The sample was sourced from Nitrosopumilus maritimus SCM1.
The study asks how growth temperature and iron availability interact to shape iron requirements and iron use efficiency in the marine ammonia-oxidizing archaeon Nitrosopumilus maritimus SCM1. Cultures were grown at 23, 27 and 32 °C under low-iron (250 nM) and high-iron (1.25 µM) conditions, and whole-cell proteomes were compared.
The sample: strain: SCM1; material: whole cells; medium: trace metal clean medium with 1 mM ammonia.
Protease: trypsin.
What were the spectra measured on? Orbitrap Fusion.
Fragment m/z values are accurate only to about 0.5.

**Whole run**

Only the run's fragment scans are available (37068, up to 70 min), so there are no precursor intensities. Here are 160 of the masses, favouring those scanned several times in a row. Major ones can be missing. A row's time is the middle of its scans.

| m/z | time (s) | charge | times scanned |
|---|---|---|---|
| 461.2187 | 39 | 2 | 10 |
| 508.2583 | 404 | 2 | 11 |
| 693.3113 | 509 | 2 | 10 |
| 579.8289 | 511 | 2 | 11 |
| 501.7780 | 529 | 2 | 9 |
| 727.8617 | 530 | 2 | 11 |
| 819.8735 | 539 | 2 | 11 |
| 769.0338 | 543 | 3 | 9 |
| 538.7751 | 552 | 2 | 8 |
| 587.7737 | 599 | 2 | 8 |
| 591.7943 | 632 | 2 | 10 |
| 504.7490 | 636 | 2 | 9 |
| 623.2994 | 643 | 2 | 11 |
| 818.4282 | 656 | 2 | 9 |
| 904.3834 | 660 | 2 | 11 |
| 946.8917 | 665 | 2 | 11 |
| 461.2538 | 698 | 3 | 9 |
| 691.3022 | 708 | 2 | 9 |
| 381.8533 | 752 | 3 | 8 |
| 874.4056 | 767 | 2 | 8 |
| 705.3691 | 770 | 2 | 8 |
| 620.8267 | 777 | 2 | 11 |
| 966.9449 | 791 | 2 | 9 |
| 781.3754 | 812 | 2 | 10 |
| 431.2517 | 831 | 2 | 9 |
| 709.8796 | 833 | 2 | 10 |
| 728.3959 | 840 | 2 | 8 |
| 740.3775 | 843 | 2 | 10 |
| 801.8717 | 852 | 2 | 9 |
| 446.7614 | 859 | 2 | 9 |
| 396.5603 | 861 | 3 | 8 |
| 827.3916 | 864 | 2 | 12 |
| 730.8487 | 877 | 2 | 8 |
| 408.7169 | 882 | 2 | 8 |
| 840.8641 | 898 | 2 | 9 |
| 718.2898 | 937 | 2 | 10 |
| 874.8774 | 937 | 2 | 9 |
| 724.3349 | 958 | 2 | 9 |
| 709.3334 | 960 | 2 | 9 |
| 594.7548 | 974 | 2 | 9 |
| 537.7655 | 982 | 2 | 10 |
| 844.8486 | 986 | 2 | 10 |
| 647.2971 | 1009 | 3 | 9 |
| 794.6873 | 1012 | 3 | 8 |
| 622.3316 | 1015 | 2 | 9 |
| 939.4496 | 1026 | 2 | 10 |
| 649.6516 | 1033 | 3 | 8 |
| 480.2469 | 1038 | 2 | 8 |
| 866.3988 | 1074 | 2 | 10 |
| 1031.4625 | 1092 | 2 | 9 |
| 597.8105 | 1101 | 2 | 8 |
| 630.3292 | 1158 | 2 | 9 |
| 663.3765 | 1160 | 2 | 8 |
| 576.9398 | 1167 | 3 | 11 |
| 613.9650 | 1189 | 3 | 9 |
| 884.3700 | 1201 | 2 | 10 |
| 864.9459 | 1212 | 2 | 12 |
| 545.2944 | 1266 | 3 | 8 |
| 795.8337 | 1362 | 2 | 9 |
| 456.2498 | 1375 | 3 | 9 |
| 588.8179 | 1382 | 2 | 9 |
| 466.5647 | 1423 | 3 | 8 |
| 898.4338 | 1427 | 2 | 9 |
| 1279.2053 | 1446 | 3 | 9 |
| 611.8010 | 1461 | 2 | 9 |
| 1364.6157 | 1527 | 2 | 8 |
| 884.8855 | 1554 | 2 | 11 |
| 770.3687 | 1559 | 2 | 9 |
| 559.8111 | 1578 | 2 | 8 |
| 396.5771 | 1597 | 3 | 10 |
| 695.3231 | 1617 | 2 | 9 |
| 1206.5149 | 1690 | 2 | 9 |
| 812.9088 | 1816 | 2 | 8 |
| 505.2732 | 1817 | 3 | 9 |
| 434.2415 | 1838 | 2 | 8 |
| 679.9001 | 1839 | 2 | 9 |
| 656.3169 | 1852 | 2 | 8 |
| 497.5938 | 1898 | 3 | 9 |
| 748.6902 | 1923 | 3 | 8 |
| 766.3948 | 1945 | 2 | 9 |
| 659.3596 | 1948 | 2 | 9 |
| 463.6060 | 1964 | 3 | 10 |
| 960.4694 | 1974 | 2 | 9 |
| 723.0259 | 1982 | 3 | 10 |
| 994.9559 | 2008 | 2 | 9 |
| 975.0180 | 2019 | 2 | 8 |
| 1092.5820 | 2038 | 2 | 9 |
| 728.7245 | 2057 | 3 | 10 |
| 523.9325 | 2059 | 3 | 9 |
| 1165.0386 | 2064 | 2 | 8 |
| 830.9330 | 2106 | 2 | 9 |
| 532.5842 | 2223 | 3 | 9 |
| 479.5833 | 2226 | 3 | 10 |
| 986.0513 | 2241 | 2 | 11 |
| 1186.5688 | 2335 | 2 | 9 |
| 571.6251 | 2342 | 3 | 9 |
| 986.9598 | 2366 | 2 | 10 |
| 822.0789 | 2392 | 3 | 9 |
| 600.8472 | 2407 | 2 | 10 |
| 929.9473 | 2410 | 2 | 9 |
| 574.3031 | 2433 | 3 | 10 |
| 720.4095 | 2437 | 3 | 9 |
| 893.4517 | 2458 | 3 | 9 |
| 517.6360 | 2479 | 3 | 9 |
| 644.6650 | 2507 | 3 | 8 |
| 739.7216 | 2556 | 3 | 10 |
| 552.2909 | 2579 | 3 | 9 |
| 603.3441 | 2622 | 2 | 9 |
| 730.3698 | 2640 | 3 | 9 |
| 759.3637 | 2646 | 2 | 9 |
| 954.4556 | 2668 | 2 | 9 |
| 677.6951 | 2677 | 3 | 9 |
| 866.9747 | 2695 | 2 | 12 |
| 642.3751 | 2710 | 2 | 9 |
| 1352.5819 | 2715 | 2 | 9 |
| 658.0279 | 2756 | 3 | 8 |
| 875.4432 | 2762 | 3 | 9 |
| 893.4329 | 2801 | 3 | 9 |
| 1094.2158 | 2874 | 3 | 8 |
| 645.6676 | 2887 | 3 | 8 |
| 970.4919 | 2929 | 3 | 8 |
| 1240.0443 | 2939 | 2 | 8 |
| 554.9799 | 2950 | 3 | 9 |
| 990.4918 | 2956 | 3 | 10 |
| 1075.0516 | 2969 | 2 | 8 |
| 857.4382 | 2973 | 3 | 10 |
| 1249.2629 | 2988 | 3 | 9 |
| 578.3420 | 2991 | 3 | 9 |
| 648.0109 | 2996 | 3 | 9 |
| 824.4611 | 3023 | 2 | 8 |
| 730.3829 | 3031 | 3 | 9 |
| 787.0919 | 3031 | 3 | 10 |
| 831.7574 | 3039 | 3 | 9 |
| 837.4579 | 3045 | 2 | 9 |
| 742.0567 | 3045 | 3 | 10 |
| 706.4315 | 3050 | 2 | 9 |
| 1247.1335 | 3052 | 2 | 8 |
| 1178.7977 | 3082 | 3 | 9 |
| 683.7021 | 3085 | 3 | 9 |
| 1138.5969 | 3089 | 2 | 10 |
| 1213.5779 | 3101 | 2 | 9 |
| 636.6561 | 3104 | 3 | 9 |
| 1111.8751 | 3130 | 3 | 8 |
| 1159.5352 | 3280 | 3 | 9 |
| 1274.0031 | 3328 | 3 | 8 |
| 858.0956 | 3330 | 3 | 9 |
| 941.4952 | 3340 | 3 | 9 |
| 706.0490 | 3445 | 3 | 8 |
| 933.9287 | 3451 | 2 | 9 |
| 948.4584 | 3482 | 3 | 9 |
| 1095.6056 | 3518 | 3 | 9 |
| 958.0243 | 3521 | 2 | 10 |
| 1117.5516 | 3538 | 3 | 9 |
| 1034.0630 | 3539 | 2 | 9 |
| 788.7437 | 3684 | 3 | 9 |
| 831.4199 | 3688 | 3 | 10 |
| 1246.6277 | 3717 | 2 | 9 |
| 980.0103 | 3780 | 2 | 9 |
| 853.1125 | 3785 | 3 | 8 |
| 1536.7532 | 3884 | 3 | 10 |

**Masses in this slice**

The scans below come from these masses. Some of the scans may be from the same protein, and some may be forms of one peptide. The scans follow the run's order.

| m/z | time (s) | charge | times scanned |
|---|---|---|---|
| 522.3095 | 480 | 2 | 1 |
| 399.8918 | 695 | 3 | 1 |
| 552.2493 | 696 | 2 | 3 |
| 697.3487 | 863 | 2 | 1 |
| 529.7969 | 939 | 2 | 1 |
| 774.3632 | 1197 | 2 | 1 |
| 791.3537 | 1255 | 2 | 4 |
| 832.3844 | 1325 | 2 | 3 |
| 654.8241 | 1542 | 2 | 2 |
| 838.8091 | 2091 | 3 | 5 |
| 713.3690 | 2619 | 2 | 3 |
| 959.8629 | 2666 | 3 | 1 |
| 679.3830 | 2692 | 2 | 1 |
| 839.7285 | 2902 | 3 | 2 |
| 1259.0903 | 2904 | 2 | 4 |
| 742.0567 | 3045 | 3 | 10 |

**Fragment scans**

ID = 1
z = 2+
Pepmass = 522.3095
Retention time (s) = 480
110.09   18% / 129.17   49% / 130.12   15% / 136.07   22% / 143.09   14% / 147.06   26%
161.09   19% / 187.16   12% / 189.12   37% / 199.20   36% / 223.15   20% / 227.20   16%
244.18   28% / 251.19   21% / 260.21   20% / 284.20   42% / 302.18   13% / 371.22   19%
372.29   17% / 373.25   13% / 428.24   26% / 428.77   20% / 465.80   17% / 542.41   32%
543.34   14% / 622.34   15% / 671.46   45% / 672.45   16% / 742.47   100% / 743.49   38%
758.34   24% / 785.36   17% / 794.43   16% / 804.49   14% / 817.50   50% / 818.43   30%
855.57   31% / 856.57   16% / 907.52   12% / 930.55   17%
Assignments:
  742.47 y7
  129.17 y1-H2O
  671.46 y6
  284.20 b3-H2O
  743.49 y7 iso1
  189.12 b2
  542.41 y5
  855.57 y8
  244.18 y2
  428.24 y8++
  147.06 y1
  161.09 a2
  372.29 y3
  856.57 y8 iso1
  227.20 y2-NH3
  543.34 y5 iso1
  373.25 b4
  302.18 b3
ID: STIAEGLKPK
Confidence: 99%

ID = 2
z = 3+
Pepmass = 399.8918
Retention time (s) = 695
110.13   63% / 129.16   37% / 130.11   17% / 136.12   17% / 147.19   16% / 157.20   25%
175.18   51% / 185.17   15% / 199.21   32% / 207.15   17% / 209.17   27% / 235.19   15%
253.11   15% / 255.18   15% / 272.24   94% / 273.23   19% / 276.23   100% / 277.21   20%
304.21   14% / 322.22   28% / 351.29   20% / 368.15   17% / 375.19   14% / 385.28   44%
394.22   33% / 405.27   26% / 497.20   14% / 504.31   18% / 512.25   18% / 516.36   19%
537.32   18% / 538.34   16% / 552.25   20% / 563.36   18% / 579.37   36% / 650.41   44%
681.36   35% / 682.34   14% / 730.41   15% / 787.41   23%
Assignments:
  276.23 y2
  110.13 Imm-H
  175.18 y1
  650.41 y6
  579.37 y5
  199.21 a2
  209.17 b2-H2O
  157.20 y1-H2O
  787.41 y7
  512.25 b10++
ID: LLAIHASTDTR
Confidence: 98%

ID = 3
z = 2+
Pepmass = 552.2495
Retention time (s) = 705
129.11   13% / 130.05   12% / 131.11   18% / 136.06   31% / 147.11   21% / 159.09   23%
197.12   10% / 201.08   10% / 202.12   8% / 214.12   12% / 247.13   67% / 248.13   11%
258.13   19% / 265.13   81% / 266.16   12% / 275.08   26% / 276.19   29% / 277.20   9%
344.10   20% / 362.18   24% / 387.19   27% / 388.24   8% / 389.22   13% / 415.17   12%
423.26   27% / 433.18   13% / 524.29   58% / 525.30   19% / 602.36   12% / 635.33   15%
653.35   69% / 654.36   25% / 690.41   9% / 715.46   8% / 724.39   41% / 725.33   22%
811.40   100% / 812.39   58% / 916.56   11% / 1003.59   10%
Assignments:
  811.40 y7
  265.13 a2
  653.35 y5
  812.39 y7 iso1
  524.29 y4
  724.39 y6
  136.06 Imm-Y
  276.19 y2
  423.26 y3
  275.08 b2-H2O
  654.36 y5 iso1
  362.18 b3-H2O
  725.33 y6 iso1
  147.11 y1
  525.30 y4 iso1
  258.13 y2-H2O
  635.33 y5-H2O
  129.11 y1-H2O
  433.18 b4-H2O
ID: EYSAETFEK
Confidence: 99%

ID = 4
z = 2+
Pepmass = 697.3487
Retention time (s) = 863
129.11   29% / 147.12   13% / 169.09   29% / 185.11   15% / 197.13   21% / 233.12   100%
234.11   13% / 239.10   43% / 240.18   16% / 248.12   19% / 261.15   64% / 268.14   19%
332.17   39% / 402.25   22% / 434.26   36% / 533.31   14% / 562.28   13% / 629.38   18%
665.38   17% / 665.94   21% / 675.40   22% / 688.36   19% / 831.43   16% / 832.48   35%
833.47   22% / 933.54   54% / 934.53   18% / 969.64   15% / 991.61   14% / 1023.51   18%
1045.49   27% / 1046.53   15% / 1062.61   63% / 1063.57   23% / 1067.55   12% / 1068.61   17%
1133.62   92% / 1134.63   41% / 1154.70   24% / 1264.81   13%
Assignments:
  233.12 a2
  1133.62 y11
  261.15 b2
  1062.61 y10
  933.54 y9
  1134.63 y11 iso1
  332.17 b3
  434.26 y4
  832.48 y8
  129.11 y1-H2O
  1045.49 y10-NH3
  1063.57 y10 iso1
  833.47 y8 iso1
  248.12 y2
  688.36 prec-H2O++
  934.53 y9 iso1
  629.38 y6-NH3
  1046.53 y10-NH3 iso1
  533.31 y5
  562.28 b5
  147.12 y1
ID: M(+15.99)LAETGEIVGETK
Confidence: 99%

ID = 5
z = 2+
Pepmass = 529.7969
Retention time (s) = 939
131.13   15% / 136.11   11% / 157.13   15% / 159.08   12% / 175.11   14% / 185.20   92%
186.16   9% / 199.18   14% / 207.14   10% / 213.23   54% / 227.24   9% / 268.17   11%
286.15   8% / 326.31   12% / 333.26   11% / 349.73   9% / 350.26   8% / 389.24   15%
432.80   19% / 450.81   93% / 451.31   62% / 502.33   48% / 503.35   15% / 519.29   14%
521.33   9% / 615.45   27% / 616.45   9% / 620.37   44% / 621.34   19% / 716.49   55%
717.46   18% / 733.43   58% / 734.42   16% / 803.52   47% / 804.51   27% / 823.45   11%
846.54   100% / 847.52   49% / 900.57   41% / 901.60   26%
Assignments:
  450.81 y8++
  716.49 y6
  502.33 y4
  803.52 y7
  900.57 y8
  804.51 y7 iso1
  615.45 y5
  901.60 y8 iso1
  717.46 y6 iso1
  389.24 y3
  157.13 y1-H2O
  503.35 y4 iso1
  131.13 a2
  175.11 y1
  159.08 b2
  616.45 y5 iso1
ID: GTPSTILVDR
Confidence: 99%

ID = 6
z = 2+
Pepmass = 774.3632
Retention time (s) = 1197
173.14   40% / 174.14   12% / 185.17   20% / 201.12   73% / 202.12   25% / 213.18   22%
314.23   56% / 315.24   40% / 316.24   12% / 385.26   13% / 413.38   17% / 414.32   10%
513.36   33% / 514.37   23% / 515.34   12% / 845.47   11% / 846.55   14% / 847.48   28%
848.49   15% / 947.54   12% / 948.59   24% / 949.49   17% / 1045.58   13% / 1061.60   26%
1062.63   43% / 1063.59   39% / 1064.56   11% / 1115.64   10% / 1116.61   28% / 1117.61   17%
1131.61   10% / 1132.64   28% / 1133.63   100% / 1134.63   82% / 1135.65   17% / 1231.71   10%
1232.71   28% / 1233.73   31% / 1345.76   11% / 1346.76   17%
Assignments:
  413.38 b4-H2O
ID: (+42.01)-MISGSFIDEFGFR
Confidence: 25%

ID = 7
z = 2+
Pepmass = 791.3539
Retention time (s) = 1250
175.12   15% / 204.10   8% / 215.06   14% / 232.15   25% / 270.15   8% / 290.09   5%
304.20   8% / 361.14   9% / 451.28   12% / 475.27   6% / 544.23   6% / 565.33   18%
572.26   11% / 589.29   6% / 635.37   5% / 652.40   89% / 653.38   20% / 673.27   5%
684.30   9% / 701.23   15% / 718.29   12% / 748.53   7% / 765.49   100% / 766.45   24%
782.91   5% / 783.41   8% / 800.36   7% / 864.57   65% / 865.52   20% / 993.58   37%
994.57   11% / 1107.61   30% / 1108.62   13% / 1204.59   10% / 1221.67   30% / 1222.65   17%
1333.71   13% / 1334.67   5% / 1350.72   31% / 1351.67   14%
Assignments:
  765.49 y6
  652.40 y5
  864.57 y7
  993.58 y8
  1350.72 y11
  1107.61 y9
  1221.67 y10
  232.15 b2
  766.45 y6 iso1
  653.38 y5 iso1
  865.52 y7 iso1
  565.33 y4
  1222.65 y10 iso1
  175.12 y1
  701.23 b6-NH3
  1351.67 y11 iso1
  1333.71 y11-NH3
  1108.62 y9 iso1
  718.29 b6
  451.28 y3
  994.57 y8 iso1
  572.26 b5-NH3
  1204.59 y10-NH3
  361.14 b3
  204.10 a2
  304.20 y2
  748.53 y6-NH3
  800.36 b7-NH3
  589.29 b5
  475.27 b4
  1334.67 y11-NH3 iso1
  635.37 y5-NH3
ID: AC(+57.02)ENNEVISNFER
Confidence: 99%

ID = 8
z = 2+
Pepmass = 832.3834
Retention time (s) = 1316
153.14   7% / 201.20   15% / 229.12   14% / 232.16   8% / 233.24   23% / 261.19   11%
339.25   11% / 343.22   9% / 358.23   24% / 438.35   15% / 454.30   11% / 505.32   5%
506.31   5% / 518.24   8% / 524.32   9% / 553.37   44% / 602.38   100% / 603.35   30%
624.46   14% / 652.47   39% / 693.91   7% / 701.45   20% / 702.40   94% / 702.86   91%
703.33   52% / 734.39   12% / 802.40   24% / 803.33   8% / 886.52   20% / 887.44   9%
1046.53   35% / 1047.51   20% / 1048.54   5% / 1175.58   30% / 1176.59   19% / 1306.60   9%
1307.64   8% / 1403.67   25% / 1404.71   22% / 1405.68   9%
Assignments:
  602.38 y6
  702.40 y13++
  1046.53 y10
  603.35 y6 iso1
  1175.58 y11
  1403.67 y13
  358.23 b3
  233.24 a2
  1404.71 y13 iso1
  701.45 y7
  886.52 y9
  1047.51 y10 iso1
  1176.59 y11 iso1
  261.19 b2
  343.22 y3-H2O
  887.44 y9 iso1
  1306.60 y12
  232.16 y2
  1307.64 y12 iso1
  505.32 y5
ID: FLPMEC(+57.02)GQVPSGEGR
Confidence: 99%

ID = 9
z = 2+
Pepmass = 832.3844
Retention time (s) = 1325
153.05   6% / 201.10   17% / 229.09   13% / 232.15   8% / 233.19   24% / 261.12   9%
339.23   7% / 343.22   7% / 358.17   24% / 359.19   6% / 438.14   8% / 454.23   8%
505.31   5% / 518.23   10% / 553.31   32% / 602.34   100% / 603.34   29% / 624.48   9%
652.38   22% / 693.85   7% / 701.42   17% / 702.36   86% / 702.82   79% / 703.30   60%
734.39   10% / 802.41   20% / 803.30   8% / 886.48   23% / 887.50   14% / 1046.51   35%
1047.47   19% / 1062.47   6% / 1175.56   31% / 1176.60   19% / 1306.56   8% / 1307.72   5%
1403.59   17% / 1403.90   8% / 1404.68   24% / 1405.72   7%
The same precursor as scan 8 and at about the same time. The peaks in common include that scan's y6, y7, y9, y10, y11, y12, y13 and y13++.
Assignments:
  602.34 y6
  702.36 y13++
  1046.51 y10
  1175.56 y11
  603.34 y6 iso1
  1404.68 a13
  233.19 a2
  358.17 b3
  886.48 y9
  1047.47 y10 iso1
  1176.60 y11 iso1
  1403.59 y13
  701.42 y7
  887.50 y9 iso1
  261.12 b2
  232.15 y2
  1306.56 y12
  343.22 y3-H2O
  359.19 b3 iso1
  1062.47 b9
  505.31 y5
  1307.72 y12 iso1
ID: FLPMEC(+57.02)GQVPSGEGR
Confidence: 99%

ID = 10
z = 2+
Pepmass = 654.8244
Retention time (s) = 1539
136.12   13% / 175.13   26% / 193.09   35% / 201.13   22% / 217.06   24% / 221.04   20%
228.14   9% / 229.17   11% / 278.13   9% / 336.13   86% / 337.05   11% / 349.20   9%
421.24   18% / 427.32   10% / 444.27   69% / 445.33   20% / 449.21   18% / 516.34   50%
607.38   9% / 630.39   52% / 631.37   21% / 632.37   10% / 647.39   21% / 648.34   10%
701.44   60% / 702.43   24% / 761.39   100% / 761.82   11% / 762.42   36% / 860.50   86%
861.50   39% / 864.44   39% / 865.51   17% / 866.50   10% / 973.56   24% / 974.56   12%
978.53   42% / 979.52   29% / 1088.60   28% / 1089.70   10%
Assignments:
  761.39 y7
  336.13 b3
  860.50 y8
  516.34 y5
  861.50 y8 iso1
  193.09 a2
  1088.60 y10
  175.13 y1
  973.56 y9
  647.39 y6
  221.04 b2
  449.21 b4
  421.24 a4
  136.12 Imm-Y
  974.56 y9 iso1
  1089.70 y10 iso1
  648.34 y6 iso1
ID: GYDIVNMGNAVR
Confidence: 99%

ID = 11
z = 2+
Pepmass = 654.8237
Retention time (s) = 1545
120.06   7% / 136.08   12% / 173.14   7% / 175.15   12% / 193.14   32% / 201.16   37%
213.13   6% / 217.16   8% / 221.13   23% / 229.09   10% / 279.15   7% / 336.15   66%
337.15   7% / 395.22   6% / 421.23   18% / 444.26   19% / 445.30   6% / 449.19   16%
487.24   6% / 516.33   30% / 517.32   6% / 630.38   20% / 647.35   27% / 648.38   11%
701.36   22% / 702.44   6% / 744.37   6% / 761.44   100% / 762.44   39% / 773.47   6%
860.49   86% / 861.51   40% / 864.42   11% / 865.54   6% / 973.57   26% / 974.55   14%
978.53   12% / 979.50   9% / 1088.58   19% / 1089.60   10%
Same precursor as scan 10 and at about the same time. The peaks in common include that scan's b4, y1, y5, y6, y7, y8, y9 and y10.
Assignments:
  761.44 y7
  860.49 y8
  336.15 b3
  861.51 y8 iso1
  762.44 y7 iso1
  193.14 a2
  516.33 y5
  647.35 y6
  973.57 y9
  221.13 b2
  630.38 y6-NH3
  1088.58 y10
  421.23 a4
  449.19 b4
  974.55 y9 iso1
  175.15 y1
  136.08 Imm-Y
  648.38 y6 iso1
  1089.60 y10 iso1
  487.24 y9++
  517.32 y5 iso1
  744.37 y7-NH3
ID: GYDIVNMGNAVR
Confidence: 99%

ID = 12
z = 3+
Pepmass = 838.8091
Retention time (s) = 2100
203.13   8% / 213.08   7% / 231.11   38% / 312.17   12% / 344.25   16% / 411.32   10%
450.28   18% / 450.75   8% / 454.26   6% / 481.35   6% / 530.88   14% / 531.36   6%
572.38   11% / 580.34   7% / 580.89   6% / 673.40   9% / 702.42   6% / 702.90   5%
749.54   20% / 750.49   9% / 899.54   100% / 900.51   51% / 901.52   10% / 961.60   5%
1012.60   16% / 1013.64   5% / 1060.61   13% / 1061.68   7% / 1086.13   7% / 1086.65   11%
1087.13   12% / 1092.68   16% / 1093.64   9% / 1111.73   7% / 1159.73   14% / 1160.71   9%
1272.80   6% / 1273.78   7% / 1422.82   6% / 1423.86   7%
Assignments:
  899.54 y8
  900.51 y8 iso1
  231.11 b2
  450.28 y8++
  1092.68 b10
  1012.60 y9
  344.25 b3
  572.38 y5
  673.40 y6
  203.13 a2
  213.08 b2-H2O
  1086.13 y20++
  1423.86 y13 iso1
  1422.82 y13
  702.42 b13++
  1013.64 y9 iso1
ID: TEIPVEKPVVPDVVIPETPSIQK
Confidence: 90%

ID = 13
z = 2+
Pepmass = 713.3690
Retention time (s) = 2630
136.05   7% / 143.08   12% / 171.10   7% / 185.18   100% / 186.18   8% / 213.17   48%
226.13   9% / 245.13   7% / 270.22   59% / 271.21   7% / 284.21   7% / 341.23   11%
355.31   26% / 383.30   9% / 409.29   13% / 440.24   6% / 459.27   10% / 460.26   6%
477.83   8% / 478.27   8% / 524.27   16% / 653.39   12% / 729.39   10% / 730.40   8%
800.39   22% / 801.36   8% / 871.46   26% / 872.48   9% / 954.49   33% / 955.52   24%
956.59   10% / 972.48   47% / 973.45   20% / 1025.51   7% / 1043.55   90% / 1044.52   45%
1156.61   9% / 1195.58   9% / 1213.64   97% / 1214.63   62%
Assignments:
  185.18 a2
  1213.64 y11
  1043.55 y9
  1214.63 y11 iso1
  270.22 b3
  213.17 b2
  972.48 y8
  1044.52 y9 iso1
  355.31 a4
  871.46 y7
  800.39 y6
  973.45 y8 iso1
  524.27 y4
  409.29 y3
  653.39 y5
  1156.61 y10
  872.48 y7 iso1
  1195.58 y11-H2O
  383.30 b4
  801.36 y6 iso1
  477.83 y8-H2O++
  245.13 y2-NH3
  1025.51 y9-H2O
ID: VIGIATAFEDFDK
Confidence: 99%

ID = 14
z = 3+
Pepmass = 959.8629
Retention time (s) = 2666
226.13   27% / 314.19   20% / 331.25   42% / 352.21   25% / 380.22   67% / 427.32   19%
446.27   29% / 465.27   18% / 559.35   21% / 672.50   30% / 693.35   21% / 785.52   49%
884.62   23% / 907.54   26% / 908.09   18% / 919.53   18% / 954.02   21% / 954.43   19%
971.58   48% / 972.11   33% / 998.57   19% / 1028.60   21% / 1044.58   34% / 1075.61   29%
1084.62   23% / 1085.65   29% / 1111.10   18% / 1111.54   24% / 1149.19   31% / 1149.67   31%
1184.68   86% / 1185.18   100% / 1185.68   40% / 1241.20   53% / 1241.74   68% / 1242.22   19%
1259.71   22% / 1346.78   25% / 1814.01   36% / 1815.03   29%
Assignments:
  1184.68 y22++
  380.22 b5-NH3
  1241.20 y23++
  785.52 y7
  971.58 y18++
  331.25 y3
  1814.01 y17
  1149.19 y21++
  672.50 y6
  1815.03 y17 iso1
  1085.65 y10
  446.27 y4
  1075.61 y20-H2O++
  907.54 y17++
  1346.78 y13
  884.62 y8
  1084.62 y20++
  1259.71 y12
  693.35 b8-NH3
  559.35 y5
  954.02 prec-H2O+++
  314.19 y3-NH3
  998.57 y9
  919.53 b10-NH3
ID: NGPGAIAELIKPQIESSSSNVILIDGVR
Confidence: 99%

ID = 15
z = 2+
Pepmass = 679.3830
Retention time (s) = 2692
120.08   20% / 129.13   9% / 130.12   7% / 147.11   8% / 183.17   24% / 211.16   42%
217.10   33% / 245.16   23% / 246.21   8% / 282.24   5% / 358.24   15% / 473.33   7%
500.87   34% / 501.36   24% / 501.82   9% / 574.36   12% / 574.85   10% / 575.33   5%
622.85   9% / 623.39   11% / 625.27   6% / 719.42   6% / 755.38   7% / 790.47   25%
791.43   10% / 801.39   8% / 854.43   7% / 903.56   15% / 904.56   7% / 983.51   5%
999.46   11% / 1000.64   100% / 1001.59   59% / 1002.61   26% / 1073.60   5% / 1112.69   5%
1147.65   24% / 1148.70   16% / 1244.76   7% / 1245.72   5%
Assignments:
  1000.64 y9
  1001.59 y9 iso1
  211.16 b2
  500.87 y9++
  790.47 y7
  183.17 a2
  1147.65 y10
  120.08 Imm-F
  1148.70 y10 iso1
  358.24 b3
  903.56 y8
  574.36 y10++
  999.46 b9
  791.43 y7 iso1
  622.85 y11++
  129.13 y1-H2O
  147.11 y1
  246.21 y2
  904.56 y8 iso1
  473.33 y4
  1244.76 y11
  719.42 y6
  983.51 y9-NH3
  1245.72 y11 iso1
  1112.69 b10
ID: IPFPLAMDNLVK
Confidence: 99%

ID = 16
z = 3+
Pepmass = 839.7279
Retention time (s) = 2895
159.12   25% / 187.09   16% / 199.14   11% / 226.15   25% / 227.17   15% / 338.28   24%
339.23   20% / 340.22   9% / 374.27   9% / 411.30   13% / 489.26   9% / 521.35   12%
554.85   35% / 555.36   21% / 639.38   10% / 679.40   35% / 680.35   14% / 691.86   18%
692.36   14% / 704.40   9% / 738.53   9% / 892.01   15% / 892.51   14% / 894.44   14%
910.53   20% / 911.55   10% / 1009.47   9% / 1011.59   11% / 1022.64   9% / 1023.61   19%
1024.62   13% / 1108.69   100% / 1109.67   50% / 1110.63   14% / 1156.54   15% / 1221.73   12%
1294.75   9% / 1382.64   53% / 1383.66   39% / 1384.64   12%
Assignments:
  1382.64 y11
  1383.66 y11 iso1
  679.40 y5
  338.28 y2
  691.86 y11++
  1156.54 y9
  680.35 y5 iso1
  894.44 y7
  521.35 b4
  1022.64 b8
  374.27 b3
  1009.47 y8
ID: IMEFIYPQIPEFDSQPEDYR
Confidence: 99%

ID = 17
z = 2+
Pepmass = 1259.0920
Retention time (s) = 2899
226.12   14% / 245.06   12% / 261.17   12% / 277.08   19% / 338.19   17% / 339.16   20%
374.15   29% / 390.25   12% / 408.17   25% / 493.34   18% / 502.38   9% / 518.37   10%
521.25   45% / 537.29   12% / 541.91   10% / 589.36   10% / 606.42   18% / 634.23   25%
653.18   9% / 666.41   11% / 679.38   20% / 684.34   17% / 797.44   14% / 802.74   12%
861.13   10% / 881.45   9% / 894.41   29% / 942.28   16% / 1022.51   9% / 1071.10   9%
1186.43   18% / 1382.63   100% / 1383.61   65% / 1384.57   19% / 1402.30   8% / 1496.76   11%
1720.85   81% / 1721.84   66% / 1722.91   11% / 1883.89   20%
Same neutral mass as scan 16, at another charge and at about the same time. Shared peaks include that scan's b3, b4, b8, y2, y5 and y11.
Assignments:
  1382.63 y11
  1720.85 y14
  1721.84 y14 iso1
  1383.61 y11 iso1
  521.25 b4
  374.15 b3
  894.41 y7 or b7
  634.23 b5 or y10-H2O++
  1883.89 y15
  679.38 y5
  606.42 a5
  493.34 a4
  338.19 y2
  797.44 b6
  245.06 b2
  861.13 y14++
  1022.51 b8
ID: IMEFIYPQIPEFDSQPEDYR
Confidence: 99%

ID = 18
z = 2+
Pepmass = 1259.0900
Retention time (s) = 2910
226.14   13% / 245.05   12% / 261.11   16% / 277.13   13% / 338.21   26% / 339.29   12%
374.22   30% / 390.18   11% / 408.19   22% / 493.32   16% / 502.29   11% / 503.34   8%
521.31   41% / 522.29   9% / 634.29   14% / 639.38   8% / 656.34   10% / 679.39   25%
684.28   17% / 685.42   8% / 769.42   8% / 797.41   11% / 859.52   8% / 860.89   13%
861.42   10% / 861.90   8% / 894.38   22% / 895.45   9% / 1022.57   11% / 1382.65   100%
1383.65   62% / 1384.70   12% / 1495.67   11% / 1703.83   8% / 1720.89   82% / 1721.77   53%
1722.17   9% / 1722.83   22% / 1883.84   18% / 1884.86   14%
Same neutral mass as scan 16, at another charge and at about the same time. Shared peaks include that scan's b3, b4, b8, y2, y5 and y11.
Assignments:
  1382.65 y11
  1720.89 y14
  1383.65 y11 iso1
  1721.77 y14 iso1
  521.31 b4
  374.22 b3
  338.21 y2
  679.39 y5
  894.38 y7 or b7
  1883.84 y15
  493.32 a4
  1884.86 y15 iso1
  634.29 b5
  860.89 y14++
  245.05 b2
  1495.67 y12
  797.41 b6
  1022.57 b8
  522.29 b4 iso1
  769.42 a6
  1703.83 y14-NH3
ID: IMEFIYPQIPEFDSQPEDYR
Confidence: 99%

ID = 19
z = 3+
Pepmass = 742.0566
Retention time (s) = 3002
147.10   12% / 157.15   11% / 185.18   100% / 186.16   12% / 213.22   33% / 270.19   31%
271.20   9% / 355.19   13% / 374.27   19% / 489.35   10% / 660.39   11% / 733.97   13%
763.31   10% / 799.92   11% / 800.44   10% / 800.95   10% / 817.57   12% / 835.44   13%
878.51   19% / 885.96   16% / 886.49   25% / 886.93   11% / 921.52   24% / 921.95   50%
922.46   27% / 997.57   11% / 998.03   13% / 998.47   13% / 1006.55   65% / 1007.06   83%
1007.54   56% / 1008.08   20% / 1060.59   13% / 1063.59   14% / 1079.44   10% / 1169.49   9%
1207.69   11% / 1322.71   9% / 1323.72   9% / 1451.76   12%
Compared with scan 13, this peptide measures about 798.42 Da heavier. Shared peaks include that scan's b2 and b3. Moved by the same mass: scan 13's y3 to 1207.69 (y10 here), y4 to 1322.71 (y11 here), y5 to 1451.76 (y12 here).
Assignments:
  185.18 a2
  1006.55 y18++
  213.22 b2
  270.19 b3
  921.52 y16++
  374.27 y3
  885.96 y15++
  1060.59 y9
  835.44 y14++
  147.10 y1
  817.57 y7
  1451.76 y12
  1207.69 y10
  997.57 y18-H2O++
  799.92 y13++
  489.35 y4
  1323.72 y11 iso1
  1322.71 y11
ID: VIGIATAFEDFDKNTLDNLK
Confidence: 99%

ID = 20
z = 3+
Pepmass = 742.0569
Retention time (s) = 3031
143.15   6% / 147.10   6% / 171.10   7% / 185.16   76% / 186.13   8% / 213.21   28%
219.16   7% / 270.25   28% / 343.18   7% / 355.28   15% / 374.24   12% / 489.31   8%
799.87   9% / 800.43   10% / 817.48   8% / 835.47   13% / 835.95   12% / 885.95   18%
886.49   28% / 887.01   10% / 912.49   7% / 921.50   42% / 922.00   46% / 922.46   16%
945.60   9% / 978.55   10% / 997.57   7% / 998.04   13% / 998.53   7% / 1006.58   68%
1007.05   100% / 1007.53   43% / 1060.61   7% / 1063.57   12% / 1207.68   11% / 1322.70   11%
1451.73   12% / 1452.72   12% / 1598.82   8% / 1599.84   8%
Same precursor as scan 19 and at about the same time. Shared peaks include scan 19's y10, y11, y12, y13++, y14++, y15++, y16++ and y18++.
Assignments:
  185.16 a2
  1006.58 y18++
  921.50 y16++
  213.21 b2
  270.25 b3
  885.95 y15++
  355.28 a4
  835.47 y14++
  374.24 y3
  1452.72 y12 iso1
  1451.73 y12
  1207.68 y10
  1322.70 y11
  945.60 y8
  799.87 y13++
  1598.82 y13
  489.31 y4
  1599.84 y13 iso1
  817.48 y7
  1060.61 y9
  912.49 y16-H2O++
  997.57 y18-H2O++
  147.10 y1
ID: VIGIATAFEDFDKNTLDNLK
Confidence: 99%

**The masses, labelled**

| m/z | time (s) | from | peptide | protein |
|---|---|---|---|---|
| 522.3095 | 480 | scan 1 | STIAEGLKPK | Dephospho-CoA kinase, CoaE (A9A3X6) |
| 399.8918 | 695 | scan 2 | LLAIHASTDTR | Dephospho-CoA kinase, CoaE (A9A3X6) |
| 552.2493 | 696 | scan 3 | EYSAETFEK | Alkyl hydroperoxide reductase/ Thiol specific antioxidant/ Mal allergen (A9A1G9) |
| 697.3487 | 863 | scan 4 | M(+15.99)LAETGEIVGETK | Alkyl hydroperoxide reductase/ Thiol specific antioxidant/ Mal allergen (A9A1G9) |
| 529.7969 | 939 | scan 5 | GTPSTILVDR | Alkyl hydroperoxide reductase/ Thiol specific antioxidant/ Mal allergen (A9A1G9) |
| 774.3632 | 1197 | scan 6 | (+42.01)-MISGSFIDEFGFR (only a guess) | Dephospho-CoA kinase, CoaE (A9A3X6), if the peptide is right |
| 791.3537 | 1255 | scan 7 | AC(+57.02)ENNEVISNFER | Uncharacterized protein (A9A4W4) |
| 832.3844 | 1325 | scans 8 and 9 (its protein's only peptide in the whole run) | FLPMEC(+57.02)GQVPSGEGR | NADH-ubiquinone/plastoquinone oxidoreductase chain 3 (A9A344) (rests on one peptide) |
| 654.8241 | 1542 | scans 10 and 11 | GYDIVNMGNAVR | Dephospho-CoA kinase, CoaE (A9A3X6) |
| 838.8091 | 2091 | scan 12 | TEIPVEKPVVPDVVIPETPSIQK | Uncharacterized protein (A9A4W4) |
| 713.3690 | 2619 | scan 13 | VIGIATAFEDFDK | Alkyl hydroperoxide reductase/ Thiol specific antioxidant/ Mal allergen (A9A1G9) |
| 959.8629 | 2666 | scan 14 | NGPGAIAELIKPQIESSSSNVILIDGVR | Dephospho-CoA kinase, CoaE (A9A3X6) |
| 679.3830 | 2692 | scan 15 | IPFPLAMDNLVK | Alkyl hydroperoxide reductase/ Thiol specific antioxidant/ Mal allergen (A9A1G9) |
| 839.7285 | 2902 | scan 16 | IMEFIYPQIPEFDSQPEDYR | Alkyl hydroperoxide reductase/ Thiol specific antioxidant/ Mal allergen (A9A1G9) |
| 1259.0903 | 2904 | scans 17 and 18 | IMEFIYPQIPEFDSQPEDYR | Alkyl hydroperoxide reductase/ Thiol specific antioxidant/ Mal allergen (A9A1G9) |
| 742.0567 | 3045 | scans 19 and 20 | VIGIATAFEDFDKNTLDNLK | Alkyl hydroperoxide reductase/ Thiol specific antioxidant/ Mal allergen (A9A1G9) |

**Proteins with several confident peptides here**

- Scans 1, 2, 10, 11 and 14: 4 peptides of Dephospho-CoA kinase, CoaE (Nmar_1780, A9A3X6). These scans cover residues 32-53, 79-106 and 122-132 of its 197 residues. Scan 6 may belong here too.
- Scans 3, 4, 5, 13, 15, 16, 17, 18, 19 and 20: 7 peptides of Alkyl hydroperoxide reductase/ Thiol specific antioxidant/ Mal allergen (Nmar_1252, A9A1G9). These scans cover residues 67-99, 118-129, 139-158, 173-181 and 186-195 of its 221 residues.
- Scans 7 and 12: 2 peptides of Uncharacterized protein (Nmar_1522, A9A4W4). These scans cover residues 28-40 and 63-85 of its 236 residues.